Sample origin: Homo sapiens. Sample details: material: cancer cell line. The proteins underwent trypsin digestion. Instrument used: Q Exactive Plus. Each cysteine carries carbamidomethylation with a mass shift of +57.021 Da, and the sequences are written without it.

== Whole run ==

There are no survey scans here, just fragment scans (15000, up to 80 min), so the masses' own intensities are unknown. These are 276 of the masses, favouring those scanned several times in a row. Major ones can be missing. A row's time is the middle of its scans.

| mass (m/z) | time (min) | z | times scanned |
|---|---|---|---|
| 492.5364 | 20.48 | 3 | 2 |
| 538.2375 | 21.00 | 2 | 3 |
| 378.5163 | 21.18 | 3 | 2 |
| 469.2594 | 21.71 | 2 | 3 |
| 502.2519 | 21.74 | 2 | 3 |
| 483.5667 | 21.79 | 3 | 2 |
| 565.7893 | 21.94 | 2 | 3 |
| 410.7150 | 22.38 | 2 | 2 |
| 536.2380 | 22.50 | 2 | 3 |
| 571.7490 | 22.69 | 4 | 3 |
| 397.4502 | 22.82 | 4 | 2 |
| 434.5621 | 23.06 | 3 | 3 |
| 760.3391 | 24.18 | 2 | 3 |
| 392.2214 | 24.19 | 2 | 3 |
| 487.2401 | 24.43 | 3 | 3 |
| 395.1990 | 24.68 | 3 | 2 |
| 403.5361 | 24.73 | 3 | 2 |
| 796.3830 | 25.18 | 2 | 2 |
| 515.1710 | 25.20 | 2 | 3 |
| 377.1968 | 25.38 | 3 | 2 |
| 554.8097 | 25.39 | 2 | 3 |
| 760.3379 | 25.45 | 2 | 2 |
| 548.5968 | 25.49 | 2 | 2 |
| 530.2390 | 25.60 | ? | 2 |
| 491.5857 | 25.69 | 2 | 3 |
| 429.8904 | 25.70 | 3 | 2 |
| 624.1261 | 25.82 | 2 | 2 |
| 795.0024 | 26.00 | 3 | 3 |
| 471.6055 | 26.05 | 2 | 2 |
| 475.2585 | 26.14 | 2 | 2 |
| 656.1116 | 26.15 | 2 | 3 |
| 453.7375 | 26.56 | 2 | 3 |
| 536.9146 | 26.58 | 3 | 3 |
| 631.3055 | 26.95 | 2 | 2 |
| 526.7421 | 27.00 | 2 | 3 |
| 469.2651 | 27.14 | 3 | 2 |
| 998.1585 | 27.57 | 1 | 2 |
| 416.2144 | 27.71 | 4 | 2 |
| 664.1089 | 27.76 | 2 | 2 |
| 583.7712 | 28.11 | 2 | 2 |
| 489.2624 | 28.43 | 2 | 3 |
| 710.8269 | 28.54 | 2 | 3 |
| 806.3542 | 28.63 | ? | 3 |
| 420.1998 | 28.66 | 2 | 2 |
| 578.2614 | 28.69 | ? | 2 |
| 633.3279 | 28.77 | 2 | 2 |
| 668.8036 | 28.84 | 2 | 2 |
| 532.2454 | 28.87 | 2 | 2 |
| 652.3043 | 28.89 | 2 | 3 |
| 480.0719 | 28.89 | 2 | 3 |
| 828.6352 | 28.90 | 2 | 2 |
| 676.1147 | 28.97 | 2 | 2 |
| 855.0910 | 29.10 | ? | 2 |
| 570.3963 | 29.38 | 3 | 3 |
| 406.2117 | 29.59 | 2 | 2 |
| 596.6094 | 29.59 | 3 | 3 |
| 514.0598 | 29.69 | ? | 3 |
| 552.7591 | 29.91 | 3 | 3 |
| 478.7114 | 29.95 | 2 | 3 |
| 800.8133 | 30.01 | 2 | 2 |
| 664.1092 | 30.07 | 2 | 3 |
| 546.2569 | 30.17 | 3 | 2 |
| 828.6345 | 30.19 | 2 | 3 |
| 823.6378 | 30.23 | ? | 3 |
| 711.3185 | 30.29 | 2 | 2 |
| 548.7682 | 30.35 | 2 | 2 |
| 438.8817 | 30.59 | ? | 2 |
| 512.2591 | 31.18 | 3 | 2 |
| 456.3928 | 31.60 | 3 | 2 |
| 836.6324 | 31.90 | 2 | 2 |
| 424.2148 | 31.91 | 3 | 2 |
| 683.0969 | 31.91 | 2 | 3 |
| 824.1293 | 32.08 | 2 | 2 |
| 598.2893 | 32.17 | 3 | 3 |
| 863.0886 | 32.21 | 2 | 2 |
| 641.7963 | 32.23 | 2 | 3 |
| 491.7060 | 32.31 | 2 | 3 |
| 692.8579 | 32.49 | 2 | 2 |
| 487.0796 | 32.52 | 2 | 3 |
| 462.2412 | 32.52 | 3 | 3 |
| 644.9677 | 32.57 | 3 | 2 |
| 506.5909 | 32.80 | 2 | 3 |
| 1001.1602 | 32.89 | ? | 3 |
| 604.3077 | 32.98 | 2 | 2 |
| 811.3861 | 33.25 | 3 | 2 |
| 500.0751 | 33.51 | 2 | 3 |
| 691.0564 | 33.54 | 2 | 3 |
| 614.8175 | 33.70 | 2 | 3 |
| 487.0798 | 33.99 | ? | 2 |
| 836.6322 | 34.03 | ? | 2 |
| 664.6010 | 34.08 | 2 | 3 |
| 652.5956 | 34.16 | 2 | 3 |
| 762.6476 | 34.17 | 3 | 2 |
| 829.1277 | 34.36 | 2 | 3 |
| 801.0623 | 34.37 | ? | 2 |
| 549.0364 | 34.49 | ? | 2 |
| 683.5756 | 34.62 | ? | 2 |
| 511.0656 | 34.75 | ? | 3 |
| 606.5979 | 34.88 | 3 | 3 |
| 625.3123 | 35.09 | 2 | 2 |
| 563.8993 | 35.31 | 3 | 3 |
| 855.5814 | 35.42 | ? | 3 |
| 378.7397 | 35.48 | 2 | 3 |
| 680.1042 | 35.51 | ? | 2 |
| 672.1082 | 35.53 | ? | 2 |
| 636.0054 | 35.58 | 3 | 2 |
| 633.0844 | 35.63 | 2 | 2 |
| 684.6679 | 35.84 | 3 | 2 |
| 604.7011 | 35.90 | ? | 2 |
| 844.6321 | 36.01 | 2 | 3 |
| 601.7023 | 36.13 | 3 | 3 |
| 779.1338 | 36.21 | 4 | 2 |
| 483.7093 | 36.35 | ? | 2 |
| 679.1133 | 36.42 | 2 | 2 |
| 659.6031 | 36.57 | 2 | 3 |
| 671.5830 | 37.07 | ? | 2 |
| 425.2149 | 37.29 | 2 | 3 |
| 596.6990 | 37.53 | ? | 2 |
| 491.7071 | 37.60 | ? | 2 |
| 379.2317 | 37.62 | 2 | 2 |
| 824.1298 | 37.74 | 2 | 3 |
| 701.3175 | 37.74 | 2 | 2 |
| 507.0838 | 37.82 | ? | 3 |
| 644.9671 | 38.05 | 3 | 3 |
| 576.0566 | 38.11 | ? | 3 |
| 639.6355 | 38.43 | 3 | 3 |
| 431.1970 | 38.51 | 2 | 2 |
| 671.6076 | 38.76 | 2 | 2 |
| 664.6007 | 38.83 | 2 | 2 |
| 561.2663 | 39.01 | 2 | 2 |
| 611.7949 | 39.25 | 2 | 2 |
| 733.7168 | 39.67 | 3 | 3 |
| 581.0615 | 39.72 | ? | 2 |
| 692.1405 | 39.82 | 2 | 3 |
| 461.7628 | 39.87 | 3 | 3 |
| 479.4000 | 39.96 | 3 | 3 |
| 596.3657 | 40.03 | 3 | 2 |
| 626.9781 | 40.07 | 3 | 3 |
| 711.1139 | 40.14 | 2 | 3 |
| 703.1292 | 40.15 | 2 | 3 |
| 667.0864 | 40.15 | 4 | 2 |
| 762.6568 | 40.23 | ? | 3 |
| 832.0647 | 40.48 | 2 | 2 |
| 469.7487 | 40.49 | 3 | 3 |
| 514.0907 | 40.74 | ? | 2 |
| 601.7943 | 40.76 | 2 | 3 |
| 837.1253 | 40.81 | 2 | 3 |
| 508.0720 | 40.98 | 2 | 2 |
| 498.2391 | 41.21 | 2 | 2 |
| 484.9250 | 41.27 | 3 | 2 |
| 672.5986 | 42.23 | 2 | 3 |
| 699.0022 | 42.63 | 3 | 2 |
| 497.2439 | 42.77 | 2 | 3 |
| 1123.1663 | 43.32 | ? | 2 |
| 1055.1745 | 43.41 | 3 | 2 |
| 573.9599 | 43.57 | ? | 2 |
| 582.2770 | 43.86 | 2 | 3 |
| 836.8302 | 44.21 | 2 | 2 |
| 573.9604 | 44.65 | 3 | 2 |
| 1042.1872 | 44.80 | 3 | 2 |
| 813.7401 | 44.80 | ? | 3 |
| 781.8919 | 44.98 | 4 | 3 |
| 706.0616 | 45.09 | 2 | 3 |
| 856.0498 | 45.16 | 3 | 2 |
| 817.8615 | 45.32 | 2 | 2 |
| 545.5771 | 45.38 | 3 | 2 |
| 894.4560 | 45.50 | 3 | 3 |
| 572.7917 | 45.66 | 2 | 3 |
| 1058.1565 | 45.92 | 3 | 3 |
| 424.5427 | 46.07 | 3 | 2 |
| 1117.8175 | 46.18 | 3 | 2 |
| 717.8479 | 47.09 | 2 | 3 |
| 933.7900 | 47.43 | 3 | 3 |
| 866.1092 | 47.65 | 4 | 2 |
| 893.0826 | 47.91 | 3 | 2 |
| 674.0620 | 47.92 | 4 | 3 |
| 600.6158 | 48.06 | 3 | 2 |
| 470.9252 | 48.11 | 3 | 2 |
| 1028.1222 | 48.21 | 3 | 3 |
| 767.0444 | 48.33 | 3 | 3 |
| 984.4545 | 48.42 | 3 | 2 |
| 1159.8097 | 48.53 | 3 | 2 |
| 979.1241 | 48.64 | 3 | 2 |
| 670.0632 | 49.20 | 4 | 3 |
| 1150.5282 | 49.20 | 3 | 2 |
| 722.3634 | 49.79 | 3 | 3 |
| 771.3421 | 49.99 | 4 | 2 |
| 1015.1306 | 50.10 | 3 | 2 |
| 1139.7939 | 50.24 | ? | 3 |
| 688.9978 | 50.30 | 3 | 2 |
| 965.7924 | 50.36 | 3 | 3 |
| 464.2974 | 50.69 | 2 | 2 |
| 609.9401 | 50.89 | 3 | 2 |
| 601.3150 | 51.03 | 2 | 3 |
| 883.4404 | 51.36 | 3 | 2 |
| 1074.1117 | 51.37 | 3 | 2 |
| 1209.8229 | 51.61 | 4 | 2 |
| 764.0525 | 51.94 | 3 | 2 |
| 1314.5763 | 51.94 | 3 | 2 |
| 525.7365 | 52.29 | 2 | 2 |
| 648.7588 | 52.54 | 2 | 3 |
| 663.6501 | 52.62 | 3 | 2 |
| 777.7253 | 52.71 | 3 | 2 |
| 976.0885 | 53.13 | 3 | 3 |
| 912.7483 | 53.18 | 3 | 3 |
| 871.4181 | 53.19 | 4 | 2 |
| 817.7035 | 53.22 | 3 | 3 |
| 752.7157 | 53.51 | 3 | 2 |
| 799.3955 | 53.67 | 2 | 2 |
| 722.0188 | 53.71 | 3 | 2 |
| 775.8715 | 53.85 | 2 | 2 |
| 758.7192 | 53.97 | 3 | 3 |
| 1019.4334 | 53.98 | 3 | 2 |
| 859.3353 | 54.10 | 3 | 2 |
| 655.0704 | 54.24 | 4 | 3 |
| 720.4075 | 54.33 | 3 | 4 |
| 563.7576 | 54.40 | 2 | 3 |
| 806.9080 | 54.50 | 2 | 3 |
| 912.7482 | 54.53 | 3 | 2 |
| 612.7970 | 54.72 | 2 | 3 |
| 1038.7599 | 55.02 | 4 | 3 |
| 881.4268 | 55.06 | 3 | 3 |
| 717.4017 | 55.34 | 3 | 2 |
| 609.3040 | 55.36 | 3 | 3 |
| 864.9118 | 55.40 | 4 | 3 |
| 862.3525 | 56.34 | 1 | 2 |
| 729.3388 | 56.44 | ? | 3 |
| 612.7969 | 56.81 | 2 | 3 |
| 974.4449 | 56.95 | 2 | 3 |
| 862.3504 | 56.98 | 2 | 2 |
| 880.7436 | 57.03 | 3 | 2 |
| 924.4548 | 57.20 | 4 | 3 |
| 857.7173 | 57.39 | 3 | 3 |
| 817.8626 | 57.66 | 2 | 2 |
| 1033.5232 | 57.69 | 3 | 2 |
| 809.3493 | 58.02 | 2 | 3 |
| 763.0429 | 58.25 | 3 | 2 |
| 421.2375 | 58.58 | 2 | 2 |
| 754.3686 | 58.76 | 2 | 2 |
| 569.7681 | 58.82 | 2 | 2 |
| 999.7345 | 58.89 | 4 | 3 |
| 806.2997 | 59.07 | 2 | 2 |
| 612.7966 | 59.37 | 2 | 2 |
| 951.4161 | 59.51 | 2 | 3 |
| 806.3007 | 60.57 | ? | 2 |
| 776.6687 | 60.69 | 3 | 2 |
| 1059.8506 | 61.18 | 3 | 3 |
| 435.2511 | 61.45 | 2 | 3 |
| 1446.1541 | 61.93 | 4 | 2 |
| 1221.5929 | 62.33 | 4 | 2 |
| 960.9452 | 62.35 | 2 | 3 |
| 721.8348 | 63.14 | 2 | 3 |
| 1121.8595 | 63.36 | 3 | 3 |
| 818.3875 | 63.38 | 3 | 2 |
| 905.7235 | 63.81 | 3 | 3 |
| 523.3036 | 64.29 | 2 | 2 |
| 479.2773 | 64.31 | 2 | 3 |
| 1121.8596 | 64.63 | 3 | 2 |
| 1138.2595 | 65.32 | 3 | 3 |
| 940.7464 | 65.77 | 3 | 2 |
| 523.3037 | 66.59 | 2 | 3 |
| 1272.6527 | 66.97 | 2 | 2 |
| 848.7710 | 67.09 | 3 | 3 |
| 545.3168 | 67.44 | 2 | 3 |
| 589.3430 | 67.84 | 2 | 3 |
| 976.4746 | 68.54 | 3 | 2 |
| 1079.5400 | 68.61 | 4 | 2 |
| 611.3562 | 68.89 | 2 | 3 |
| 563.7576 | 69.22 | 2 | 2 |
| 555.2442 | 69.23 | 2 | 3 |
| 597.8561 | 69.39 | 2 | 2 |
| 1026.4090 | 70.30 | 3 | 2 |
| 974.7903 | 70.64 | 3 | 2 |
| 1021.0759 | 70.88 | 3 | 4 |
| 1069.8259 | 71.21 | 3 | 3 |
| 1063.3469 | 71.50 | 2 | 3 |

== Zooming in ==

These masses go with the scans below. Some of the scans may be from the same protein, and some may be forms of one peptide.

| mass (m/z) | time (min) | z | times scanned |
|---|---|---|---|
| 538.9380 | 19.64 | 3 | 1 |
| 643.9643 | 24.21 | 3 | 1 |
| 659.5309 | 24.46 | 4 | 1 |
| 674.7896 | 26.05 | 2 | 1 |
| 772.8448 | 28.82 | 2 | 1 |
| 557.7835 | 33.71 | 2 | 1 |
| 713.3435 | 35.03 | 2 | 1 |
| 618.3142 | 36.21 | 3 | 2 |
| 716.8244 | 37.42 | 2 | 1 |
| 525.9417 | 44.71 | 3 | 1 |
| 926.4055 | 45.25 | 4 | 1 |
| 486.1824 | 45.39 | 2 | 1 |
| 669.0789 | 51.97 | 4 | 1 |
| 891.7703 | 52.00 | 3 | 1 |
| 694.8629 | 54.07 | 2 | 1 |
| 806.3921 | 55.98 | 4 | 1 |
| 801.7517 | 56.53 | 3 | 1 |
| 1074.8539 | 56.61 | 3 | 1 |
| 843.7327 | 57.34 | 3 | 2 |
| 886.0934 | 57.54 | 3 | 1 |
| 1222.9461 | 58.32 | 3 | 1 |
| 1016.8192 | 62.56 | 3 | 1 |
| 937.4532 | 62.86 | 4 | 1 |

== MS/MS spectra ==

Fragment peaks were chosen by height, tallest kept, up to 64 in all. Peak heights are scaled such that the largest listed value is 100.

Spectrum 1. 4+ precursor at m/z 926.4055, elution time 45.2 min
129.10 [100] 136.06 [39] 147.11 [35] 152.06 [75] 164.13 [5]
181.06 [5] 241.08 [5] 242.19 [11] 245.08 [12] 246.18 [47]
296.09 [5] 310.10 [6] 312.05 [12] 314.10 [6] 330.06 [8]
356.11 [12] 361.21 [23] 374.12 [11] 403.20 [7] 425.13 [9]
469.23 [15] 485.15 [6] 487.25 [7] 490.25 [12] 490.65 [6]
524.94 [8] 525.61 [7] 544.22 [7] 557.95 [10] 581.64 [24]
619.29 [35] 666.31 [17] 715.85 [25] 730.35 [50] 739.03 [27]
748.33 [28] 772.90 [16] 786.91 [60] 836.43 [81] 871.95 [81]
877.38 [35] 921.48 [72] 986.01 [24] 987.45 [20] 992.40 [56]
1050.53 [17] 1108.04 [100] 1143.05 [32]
Explained peaks: 147.11: y1, 246.18: y2, 361.21: y3, 490.25: y4, 619.29: y5, 748.33: y6, 877.38: y7, 992.40: y8, 242.19: b2, 129.10: y1-H2O
Proposed sequence: LKCGS(+79.97)GPVHISGQHLVAVEEDAESEDEEEEDVK isolated at M+1 [tentative, 55%]; LKCGSGPVHIS(+79.97)GQHLVAVEEDAESEDEEEEDVK isolated at M+1 [doubtful, 15%]; LKCGS(+79.97)GPVHISGQ(+0.98)HLVAVEEDAESEDEEEEDVK [doubtful, 10%]

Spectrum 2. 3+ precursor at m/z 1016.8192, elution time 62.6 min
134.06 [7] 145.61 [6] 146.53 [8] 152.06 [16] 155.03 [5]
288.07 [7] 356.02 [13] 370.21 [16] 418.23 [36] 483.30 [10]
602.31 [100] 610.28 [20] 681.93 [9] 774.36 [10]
Explained peaks: 418.23: y4, 602.31: y6, 774.36: y8, 610.28: b6-H2O, 370.21: PSGK internal
Proposed sequence: EGLEQALPSGKPSS(+79.97)PVELDLFGDPSPSSK [tentative, 40%]; EGLEQALPS(+79.97)GKPSSPVELDLFGDPSPSSK [doubtful, 10%]; EGLEQALPSGKPS(+79.97)SPVELDLFGDPSPSSK [doubtful, 10%]

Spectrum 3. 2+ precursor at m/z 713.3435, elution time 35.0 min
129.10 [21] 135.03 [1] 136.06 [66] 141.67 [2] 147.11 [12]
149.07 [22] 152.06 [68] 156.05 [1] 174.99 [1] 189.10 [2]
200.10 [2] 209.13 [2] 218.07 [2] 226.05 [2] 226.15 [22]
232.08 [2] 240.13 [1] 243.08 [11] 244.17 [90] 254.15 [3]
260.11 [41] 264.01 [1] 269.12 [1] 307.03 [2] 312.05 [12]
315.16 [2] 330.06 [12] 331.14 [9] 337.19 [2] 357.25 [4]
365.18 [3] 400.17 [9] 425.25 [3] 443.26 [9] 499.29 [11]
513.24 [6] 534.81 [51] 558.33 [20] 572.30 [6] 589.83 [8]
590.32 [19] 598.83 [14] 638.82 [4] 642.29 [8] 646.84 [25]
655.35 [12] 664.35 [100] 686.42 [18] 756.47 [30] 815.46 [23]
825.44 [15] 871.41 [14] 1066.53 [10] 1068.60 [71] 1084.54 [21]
Explained peaks: 147.11: y1, 244.17: y2, 357.25: y3, 558.33: y6, 686.42: y7, 815.46: y8, 260.11: b2, 331.14: b3, 129.10: y1-H2O, 226.15: y2-H2O, 499.29: y10-H3PO4²⁺, 1068.60: y11-H3PO4, 534.81: y11-H3PO4²⁺, 598.83: y12-H3PO4²⁺, 638.82: y12-H2O²⁺, 243.08: b2-NH3, 400.17: b4-H3PO4, 513.24: b5-H3PO4, 642.29: b6-H3PO4, 1084.54: b11-H3PO4, 664.35: precursor-H3PO4²⁺, 200.10: QA internal, 315.16: EKG internal
Proposed sequence: MQAS(+79.97)IEKGGSLPK [confident, 99%]

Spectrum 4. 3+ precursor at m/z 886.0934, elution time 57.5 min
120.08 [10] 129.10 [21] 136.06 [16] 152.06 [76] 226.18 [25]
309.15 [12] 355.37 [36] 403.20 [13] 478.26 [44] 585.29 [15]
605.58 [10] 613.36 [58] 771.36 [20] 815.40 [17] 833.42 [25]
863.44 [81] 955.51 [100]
Explained peaks: 613.36: y6, 955.51: y10, 478.26: y10²⁺, 863.44: y17²⁺, 403.20: b3, 129.10: y1-H2O, 833.42: b7-H3PO4, 120.08: imm. F
Proposed sequence: (-17.03)-QKYLS(+79.97)FTPPEKDGFPSGTPALNAK [doubtful, 30%]; (-17.03)-QKYLSFT(+79.97)PPEKDGFPSGTPALNAK [doubtful, 30%]

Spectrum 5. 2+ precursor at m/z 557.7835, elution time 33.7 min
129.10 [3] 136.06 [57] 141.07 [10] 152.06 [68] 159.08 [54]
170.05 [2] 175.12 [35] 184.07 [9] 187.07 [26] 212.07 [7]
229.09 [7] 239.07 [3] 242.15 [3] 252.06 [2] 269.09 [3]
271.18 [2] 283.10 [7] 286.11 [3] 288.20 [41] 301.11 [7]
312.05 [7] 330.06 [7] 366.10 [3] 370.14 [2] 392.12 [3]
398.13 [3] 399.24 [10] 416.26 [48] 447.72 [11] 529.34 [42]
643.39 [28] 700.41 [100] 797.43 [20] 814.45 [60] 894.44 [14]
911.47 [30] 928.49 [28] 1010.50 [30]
Explained peaks: 175.12: y1, 288.20: y2, 416.26: y3, 529.34: y4, 643.39: y5, 700.41: y6, 814.45: y7, 928.49: y8, 187.07: b2, 301.11: b3, 271.18: y2-NH3, 399.24: y3-NH3, 797.43: y7-NH3, 911.47: y8-NH3, 283.10: b3-H2O, 398.13: b4-NH3, 159.08: a2, 229.09: NN internal, 242.15: LQ internal, 286.11: NNG internal
Proposed sequence: DANNGNLQLR [confident, 99%]

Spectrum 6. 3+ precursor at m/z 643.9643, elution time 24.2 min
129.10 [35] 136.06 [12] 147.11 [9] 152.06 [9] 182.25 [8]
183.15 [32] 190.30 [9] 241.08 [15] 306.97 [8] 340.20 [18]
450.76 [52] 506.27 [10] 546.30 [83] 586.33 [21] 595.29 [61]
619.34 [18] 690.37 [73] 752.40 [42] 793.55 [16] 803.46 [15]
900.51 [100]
Explained peaks: 147.11: y1, 619.34: y5, 690.37: y6, 803.46: y7, 900.51: y8, 450.76: y8²⁺, 129.10: y1-H2O, 506.27: y9-NH3²⁺, 241.08: b2-H3PO4
Proposed sequence: (+42.01)-S(+79.97)ESSSKSSQPLASKQEK [doubtful, 20%]; (+42.01)-SESSS(+79.97)KSSQPLASKQEK [doubtful, 20%]; (+42.01)-SESSSKS(+79.97)SQPLASKQEK [doubtful, 15%]; (+42.01)-SESS(+79.97)SKSSQPLASKQEK [doubtful, 15%]

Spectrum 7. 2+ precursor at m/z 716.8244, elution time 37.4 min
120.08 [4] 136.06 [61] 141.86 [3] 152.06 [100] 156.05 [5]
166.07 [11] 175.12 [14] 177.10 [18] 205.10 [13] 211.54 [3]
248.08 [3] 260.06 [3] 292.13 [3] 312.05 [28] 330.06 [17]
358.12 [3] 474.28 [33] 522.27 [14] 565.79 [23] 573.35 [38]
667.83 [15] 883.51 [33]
Explained peaks: 175.12: y1, 474.28: y5, 573.35: y6, 205.10: b2, 292.13: b3, 883.51: y10-H3PO4, 522.27: y11-H3PO4²⁺, 565.79: y12-H3PO4²⁺, 177.10: a2, 667.83: precursor-H3PO4²⁺, 120.08: imm. F
Proposed sequence: GFSCGS(+79.97)AIVGGGKR [fairly confident, 90%]

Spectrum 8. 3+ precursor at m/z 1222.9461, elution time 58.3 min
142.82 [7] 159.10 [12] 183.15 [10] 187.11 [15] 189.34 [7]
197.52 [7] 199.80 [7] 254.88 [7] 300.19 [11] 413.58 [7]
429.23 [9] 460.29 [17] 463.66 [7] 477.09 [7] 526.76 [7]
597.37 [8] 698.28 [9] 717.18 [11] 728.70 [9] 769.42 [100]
Explained peaks: 460.29: y4, 769.42: y7, 187.11: b2, 300.19: b3, 429.23: b4
Proposed sequence: SVIEPLPVTPTRDVATSPIS(+79.97)PTENNTTPPDALTR [doubtful, 15%]; SVIEPLPVTPTRDVATS(+79.97)PISPTENNTTPPDALTR [doubtful, 15%]; SVIEPLPVT(+79.97)PTRDVATSPISPTENNTTPPDALTR [doubtful, 10%]; SVIEPLPVTPTRDVATSPISPTENNTT(+79.97)PPDALTR [doubtful, 10%]

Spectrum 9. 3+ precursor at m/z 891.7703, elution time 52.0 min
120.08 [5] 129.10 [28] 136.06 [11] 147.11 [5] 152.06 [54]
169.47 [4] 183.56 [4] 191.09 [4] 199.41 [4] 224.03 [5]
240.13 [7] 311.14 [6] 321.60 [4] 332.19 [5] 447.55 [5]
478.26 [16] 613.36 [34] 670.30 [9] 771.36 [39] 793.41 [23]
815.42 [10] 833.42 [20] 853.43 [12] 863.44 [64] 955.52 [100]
Explained peaks: 147.11: y1, 332.19: y3, 613.36: y6, 955.52: y10, 478.26: y10²⁺, 863.44: y17²⁺, 129.10: y1-H2O, 240.13: b2-NH3, 120.08: b2-H2O²⁺
Proposed sequence: QKYLSFT(+79.97)PPEKDGFPSGTPALNAK [doubtful, 30%]; QKYLS(+79.97)FTPPEKDGFPSGTPALNAK [doubtful, 20%]; QKY(+79.97)LSFTPPEKDGFPSGTPALNAK [doubtful, 10%]

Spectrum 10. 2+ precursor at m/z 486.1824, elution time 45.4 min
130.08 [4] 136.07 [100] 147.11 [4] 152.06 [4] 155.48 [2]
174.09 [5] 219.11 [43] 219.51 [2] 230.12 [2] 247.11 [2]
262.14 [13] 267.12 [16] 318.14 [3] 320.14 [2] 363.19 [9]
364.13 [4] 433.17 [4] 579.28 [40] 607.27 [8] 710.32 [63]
Explained peaks: 147.11: y1, 262.14: y2, 363.19: y3, 130.08: y1-NH3, 579.28: y5-H3PO4, 710.32: y6-H3PO4, 364.13: b3-H3PO4, 267.12: a2, 136.07: imm. Y
Proposed sequence: YMS(+79.97)FTDK [fairly confident, 85%]

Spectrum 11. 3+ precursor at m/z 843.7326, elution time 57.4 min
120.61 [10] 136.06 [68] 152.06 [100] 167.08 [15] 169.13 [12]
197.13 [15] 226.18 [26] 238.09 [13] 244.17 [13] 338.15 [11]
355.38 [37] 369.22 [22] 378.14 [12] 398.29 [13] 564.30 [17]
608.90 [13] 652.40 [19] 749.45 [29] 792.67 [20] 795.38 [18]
Explained peaks: 244.17: y2, 652.40: y6, 749.45: y7, 378.14: b3, 564.30: b5-H3PO4, 795.38: b8-H3PO4
Proposed sequence: LS(+79.97)PFHGSSPPQSTPLS(+79.97)PPPLTPK [tentative, 40%]; LSPFHGSS(+79.97)PPQSTPLS(+79.97)PPPLTPK [doubtful, 15%]; LS(+79.97)PFHGSSPPQST(+79.97)PLSPPPLTPK [doubtful, 10%]; LSPFHGSSPPQST(+79.97)PLS(+79.97)PPPLTPK [doubtful, 5%]

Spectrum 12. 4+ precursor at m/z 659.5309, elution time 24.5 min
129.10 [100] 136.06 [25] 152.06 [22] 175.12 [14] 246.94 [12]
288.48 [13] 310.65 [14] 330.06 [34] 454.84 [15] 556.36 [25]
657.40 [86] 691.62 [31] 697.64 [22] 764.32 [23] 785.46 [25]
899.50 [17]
Explained peaks: 175.12: y1, 556.36: y5, 657.40: y6, 785.46: y8, 899.50: y9
Proposed sequence: TKFAS(+79.97)DDEHDEHDENGATGPVKR [doubtful, 30%]; T(+79.97)KFASDDEHDEHDENGATGPVKR [doubtful, 25%]

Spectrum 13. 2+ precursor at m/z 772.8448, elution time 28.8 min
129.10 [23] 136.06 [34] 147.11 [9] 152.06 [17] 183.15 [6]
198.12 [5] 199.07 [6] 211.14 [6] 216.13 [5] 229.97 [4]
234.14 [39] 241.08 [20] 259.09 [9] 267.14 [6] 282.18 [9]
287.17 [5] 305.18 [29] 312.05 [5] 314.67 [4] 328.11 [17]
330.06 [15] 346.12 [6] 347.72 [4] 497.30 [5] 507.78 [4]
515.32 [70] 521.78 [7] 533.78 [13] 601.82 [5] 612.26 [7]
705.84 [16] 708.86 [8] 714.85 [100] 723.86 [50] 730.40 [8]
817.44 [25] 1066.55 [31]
Explained peaks: 147.11: y1, 234.14: y2, 305.18: y3, 515.32: y5, 817.44: y8, 259.09: b2, 346.12: b3, 129.10: y1-H2O, 216.13: y2-H2O, 287.17: y3-H2O, 497.30: y5-H2O, 507.78: y10-H3PO4²⁺, 241.08: b2-H2O, 328.11: b3-H2O, 723.86: precursor-H3PO4²⁺, 183.15: PL-CO internal, 211.14: PL internal, 282.18: PLA internal
Proposed sequence: (+42.01)-SESSS(+79.97)KSSQPLASK [fairly confident, 85%]; (+42.01)-SESS(+79.97)SKSSQPLASK [doubtful, 5%]

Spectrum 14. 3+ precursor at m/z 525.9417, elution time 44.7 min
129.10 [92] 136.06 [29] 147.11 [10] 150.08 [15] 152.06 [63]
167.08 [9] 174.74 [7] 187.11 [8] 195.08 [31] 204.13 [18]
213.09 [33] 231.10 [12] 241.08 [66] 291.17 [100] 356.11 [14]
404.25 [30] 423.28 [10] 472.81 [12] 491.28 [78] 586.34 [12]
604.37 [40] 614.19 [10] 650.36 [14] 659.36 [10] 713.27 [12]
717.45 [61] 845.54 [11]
Explained peaks: 147.11: y1, 204.13: y2, 291.17: y3, 404.25: y4, 491.28: y5, 604.37: y6, 717.45: y7, 845.54: y8, 472.81: y9²⁺, 659.36: y12²⁺, 129.10: y1-H2O, 187.11: y2-NH3, 650.36: y12-H2O²⁺, 241.08: b2-H2O, 614.19: b5-H2O, 713.27: b6-H2O, 231.10: a2
Proposed sequence: EEEEDVKLLSISGK [confident, 99%]

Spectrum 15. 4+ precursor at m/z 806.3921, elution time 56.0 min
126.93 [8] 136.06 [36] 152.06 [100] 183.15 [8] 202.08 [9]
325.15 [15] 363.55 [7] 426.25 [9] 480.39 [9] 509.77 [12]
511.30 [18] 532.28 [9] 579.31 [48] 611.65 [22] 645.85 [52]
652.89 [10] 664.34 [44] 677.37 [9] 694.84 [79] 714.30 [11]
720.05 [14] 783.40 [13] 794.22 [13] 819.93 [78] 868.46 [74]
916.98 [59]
Explained peaks: 509.77: y9²⁺, 664.34: y12²⁺, 819.93: y15²⁺, 868.46: y16²⁺, 579.31: y16³⁺, 916.98: y17²⁺, 611.65: y17³⁺, 202.08: SN internal
Proposed sequence: AGSNEDPILAPSGT(+79.97)PPPTIPPDETFGGRVPR [doubtful, 25%]; AGS(+79.97)NEDPILAPSGTPPPTIPPDETFGGRVPR [doubtful, 20%]; AGSNEDPILAPS(+79.97)GTPPPTIPPDETFGGRVPR [doubtful, 15%]

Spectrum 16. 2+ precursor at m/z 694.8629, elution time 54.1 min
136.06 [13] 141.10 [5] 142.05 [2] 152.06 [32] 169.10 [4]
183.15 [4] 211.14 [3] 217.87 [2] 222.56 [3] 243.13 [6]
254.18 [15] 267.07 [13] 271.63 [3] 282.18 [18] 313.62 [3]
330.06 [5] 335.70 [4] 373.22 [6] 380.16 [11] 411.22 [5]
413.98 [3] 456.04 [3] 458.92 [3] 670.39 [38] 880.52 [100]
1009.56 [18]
Explained peaks: 373.22: y3, 670.39: y6, 335.70: y6²⁺, 880.52: y8, 1009.56: y9, 267.07: b2, 380.16: b3, 169.10: b2-H3PO4, 282.18: b3-H3PO4, 411.22: b4-H3PO4, 183.15: PL-CO internal, 211.14: PL internal, 243.13: IE internal
Proposed sequence: S(+79.97)VIEPLPVTPTR [fairly confident, 90%]

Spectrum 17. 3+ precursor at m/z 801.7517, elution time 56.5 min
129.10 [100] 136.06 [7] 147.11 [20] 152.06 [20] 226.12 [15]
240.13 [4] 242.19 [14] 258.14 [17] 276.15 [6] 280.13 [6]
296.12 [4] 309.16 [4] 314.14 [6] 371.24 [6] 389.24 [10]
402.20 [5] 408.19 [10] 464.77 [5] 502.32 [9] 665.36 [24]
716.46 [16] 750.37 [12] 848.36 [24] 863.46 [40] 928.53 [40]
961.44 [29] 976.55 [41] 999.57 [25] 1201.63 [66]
Explained peaks: 147.11: y1, 276.15: y2, 389.24: y3, 502.32: y4, 716.46: y6, 928.53: y8, 464.77: y8²⁺, 999.57: y9, 1201.63: y11, 665.36: y12²⁺, 848.36: b7, 961.44: b8, 129.10: y1-H2O, 258.14: y2-H2O, 280.13: b3-H3PO4, 408.19: b4-H3PO4, 750.37: b7-H3PO4, 863.46: b8-H3PO4, 976.55: b9-H3PO4, 226.12: PQ internal, 242.19: IK internal, 314.14: PDT internal, 402.20: KSDA internal
Proposed sequence: (+42.01)-GT(+79.97)PQKDVIIKSDAPDTLLLEK [confident, 99%]

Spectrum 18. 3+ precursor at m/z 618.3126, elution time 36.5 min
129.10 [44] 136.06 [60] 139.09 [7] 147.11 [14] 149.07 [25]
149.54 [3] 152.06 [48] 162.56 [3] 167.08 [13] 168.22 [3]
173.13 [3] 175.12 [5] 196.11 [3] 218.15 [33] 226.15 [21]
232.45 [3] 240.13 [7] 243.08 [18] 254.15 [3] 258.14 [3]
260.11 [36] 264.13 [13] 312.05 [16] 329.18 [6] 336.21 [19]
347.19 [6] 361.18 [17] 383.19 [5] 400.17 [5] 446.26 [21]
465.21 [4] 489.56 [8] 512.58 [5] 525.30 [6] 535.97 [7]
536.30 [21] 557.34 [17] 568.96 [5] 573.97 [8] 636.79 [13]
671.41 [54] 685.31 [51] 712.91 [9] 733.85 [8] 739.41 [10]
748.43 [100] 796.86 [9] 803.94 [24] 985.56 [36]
Against scan 3, the neutral mass is about 427.24 Da heavier. The peaks in common include that scan's b2 and y1. Moved by the same mass: scan 3's y2 to 671.41 (y6 here), y6 to 985.56 (y10 here).
Explained peaks: 147.11: y1, 218.15: y2, 347.19: y3, 446.26: y4, 671.41: y6, 336.21: y6²⁺, 985.56: y10, 557.34: y11²⁺, 260.11: b2, 129.10: y1-H2O, 329.18: y3-H2O, 712.91: y14-H3PO4²⁺, 748.43: y15-H3PO4²⁺, 243.08: b2-NH3, 400.17: b4-H3PO4, 226.15: PK internal, 240.13: EK-H2O internal, 258.14: EK internal, 525.30: PKVEA internal
Proposed sequence: MQAS(+79.97)IEKGGSLPKVEAK [confident, 99%]

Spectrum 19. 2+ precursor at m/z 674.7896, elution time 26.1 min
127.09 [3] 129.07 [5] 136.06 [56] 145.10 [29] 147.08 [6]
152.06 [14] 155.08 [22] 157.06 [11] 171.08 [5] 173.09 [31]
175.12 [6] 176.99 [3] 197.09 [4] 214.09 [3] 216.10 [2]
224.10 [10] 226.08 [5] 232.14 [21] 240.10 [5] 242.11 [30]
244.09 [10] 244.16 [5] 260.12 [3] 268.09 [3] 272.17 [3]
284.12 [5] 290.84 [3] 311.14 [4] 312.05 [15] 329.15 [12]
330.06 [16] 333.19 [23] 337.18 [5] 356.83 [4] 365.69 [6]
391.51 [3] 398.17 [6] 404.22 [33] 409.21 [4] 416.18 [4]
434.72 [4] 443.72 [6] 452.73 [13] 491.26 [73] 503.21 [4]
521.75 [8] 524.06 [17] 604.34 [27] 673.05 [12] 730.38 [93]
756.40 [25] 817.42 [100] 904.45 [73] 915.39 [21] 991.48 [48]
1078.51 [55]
Explained peaks: 175.12: y1, 232.14: y2, 333.19: y3, 404.22: y4, 491.26: y5, 604.34: y6, 915.39: y9, 173.09: b2, 260.12: b3, 337.18: y7-H3PO4²⁺, 730.38: y8-H3PO4, 365.69: y8-H3PO4²⁺, 817.42: y9-H3PO4, 409.21: y9-H3PO4²⁺, 904.45: y10-H3PO4, 452.73: y10-H3PO4²⁺, 991.48: y11-H3PO4, 1078.51: y12-H3PO4, 155.08: b2-H2O, 242.11: b3-H2O, 329.15: b4-H2O, 416.18: b5-H2O, 503.21: b6-H2O, 145.10: a2
Proposed sequence: ATSSSSGS(+79.97)LSATGR [confident, 98%]

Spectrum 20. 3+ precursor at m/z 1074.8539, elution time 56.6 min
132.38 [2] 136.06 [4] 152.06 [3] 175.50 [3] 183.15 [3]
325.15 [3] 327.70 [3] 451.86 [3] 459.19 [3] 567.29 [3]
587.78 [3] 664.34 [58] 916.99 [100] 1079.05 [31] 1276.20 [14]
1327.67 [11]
Explained peaks: 567.29: y10²⁺, 1327.67: y12, 664.34: y12²⁺, 916.99: y17²⁺, 459.19: b5, 1079.05: y21-H3PO4²⁺
Proposed sequence: AGSNEDPILAPSGT(+79.97)PPPTIPPDETFGGRVPR [tentative, 40%]; AGSNEDPILAPS(+79.97)GTPPPTIPPDETFGGRVPR [doubtful, 20%]

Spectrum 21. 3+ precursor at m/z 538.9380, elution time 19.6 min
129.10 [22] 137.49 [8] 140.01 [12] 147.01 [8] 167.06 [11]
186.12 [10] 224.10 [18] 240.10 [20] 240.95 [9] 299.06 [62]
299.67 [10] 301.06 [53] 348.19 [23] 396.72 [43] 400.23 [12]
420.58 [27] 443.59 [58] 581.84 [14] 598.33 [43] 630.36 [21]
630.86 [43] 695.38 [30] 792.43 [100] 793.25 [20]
Explained peaks: 400.23: y3, 598.33: y5, 299.67: y5²⁺, 695.38: y6, 348.19: y6²⁺, 792.43: y7, 396.72: y7²⁺, 581.84: y11²⁺, 630.36: y12²⁺, 420.58: y12³⁺, 186.12: GK internal
Proposed sequence: TSS(+79.97)PGGKKPPPTPQR [tentative, 45%]; T(+79.97)SSPGGKKPPPTPQR [doubtful, 25%]; TS(+79.97)SPGGKKPPPTPQR [doubtful, 20%]

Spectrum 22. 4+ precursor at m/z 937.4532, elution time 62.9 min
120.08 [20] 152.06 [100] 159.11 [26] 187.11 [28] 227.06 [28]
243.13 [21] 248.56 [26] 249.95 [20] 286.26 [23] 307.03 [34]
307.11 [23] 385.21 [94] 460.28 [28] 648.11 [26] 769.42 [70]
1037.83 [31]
Explained peaks: 460.28: y4, 769.42: y7, 385.21: y7²⁺, 187.11: b2, 159.11: a2, 243.13: IE internal
Proposed sequence: SVIEPLPVTPTRDVATS(+79.97)PIS(+79.97)PTENNTTPPDALTR [doubtful, 10%]; SVIEPLPVT(+79.97)PTRDVATS(+79.97)PISPTENNTTPPDALTR [doubtful, 10%]; SVIEPLPVT(+79.97)PTRDVATSPIS(+79.97)PTENNTTPPDALTR [doubtful, 5%]

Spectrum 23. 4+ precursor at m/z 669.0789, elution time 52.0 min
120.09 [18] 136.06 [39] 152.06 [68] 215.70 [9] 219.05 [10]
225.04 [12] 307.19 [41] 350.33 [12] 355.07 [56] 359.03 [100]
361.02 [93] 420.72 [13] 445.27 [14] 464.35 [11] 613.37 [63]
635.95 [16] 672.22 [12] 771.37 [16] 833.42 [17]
Explained peaks: 445.27: y4, 613.37: y6, 307.19: y6²⁺
Proposed sequence: QKY(+79.97)LSFTPPEKDGFPSGTPALNAK [doubtful, 20%]; QKYLSFT(+79.97)PPEKDGFPSGTPALNAK [doubtful, 15%]; QKYLSFTPPEKDGFPS(+79.97)GTPALNAK [doubtful, 10%]; QKYLSFTPPEKDGFPSGT(+79.97)PALNAK [doubtful, 10%]

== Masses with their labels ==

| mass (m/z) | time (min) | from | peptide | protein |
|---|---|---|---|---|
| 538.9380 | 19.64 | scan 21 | TSS(+79.97)PGGKKPPPTPQR (site uncertain) | RAPH1 |
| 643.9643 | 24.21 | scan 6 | (+42.01)-S(+79.97)ESSSKSSQPLASKQEK (only a guess) | HMGA1, if the peptide is right |
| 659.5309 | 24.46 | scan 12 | TKFAS(+79.97)DDEHDEHDENGATGPVKR (only a guess) | SSB, if the peptide is right |
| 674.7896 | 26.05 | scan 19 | ATSSSSGS(+79.97)LSATGR | LMNB2 |
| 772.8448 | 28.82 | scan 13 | (+42.01)-SESSS(+79.97)KSSQPLASK (site uncertain) | HMGA1 |
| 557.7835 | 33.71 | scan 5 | DANNGNLQLR | SSB |
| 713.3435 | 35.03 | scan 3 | MQAS(+79.97)IEKGGSLPK | NPM1 |
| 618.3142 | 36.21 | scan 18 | MQAS(+79.97)IEKGGSLPKVEAK | NPM1 |
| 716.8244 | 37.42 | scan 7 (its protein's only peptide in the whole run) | GFSCGS(+79.97)AIVGGGKR | KRT4 (or a close relative), a contaminant (rests on one peptide) |
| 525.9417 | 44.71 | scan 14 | EEEEDVKLLSISGK | NPM1 |
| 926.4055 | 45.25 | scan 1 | LKCGS(+79.97)GPVHISGQHLVAVEEDAESEDEEEEDVK isolated at M+1 (modification uncertain) | NPM1 |
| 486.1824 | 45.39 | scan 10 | YMS(+79.97)FTDK | PAK1 |
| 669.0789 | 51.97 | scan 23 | QKY(+79.97)LSFTPPEKDGFPSGTPALNAK (only a guess) | PAK2, if the peptide is right |
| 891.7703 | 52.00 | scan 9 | QKYLSFT(+79.97)PPEKDGFPSGTPALNAK (only a guess) | PAK2, if the peptide is right |
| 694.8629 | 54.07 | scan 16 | S(+79.97)VIEPLPVTPTR | PAK1 |
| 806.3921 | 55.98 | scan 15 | AGSNEDPILAPSGT(+79.97)PPPTIPPDETFGGRVPR (only a guess) | PELP1, if the peptide is right |
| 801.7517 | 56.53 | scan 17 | (+42.01)-GT(+79.97)PQKDVIIKSDAPDTLLLEK | RABGGTB |
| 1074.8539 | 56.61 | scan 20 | AGSNEDPILAPSGT(+79.97)PPPTIPPDETFGGRVPR (only a guess) | PELP1, if the peptide is right |
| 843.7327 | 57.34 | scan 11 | LS(+79.97)PFHGSSPPQSTPLS(+79.97)PPPLTPK (only a guess) | DOCK5, if the peptide is right |
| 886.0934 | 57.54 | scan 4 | (-17.03)-QKYLS(+79.97)FTPPEKDGFPSGTPALNAK (only a guess) | PAK2, if the peptide is right |
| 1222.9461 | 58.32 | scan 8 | SVIEPLPVTPTRDVATSPIS(+79.97)PTENNTTPPDALTR (only a guess) | PAK1, if the peptide is right |
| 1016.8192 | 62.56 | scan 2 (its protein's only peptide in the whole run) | EGLEQALPSGKPSS(+79.97)PVELDLFGDPSPSSK (only a guess) | EPN3, if the peptide is right (rests on one peptide) |
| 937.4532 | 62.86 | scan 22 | SVIEPLPVTPTRDVATS(+79.97)PIS(+79.97)PTENNTTPPDALTR (only a guess) | PAK1, if the peptide is right |

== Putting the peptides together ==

- Scans 1, 3, 14 and 18: 4 peptides of Nucleophosmin (NPM1, P06748). These scans cover residues 102-141 and 251-267 of its 294 residues.
- Scans 10 and 16: 2 peptides of Serine/threonine-protein kinase PAK 1 (PAK1, Q13153). These scans cover residues 142-148 and 204-215 of its 545 residues. Scans 8 and 22 may belong here too.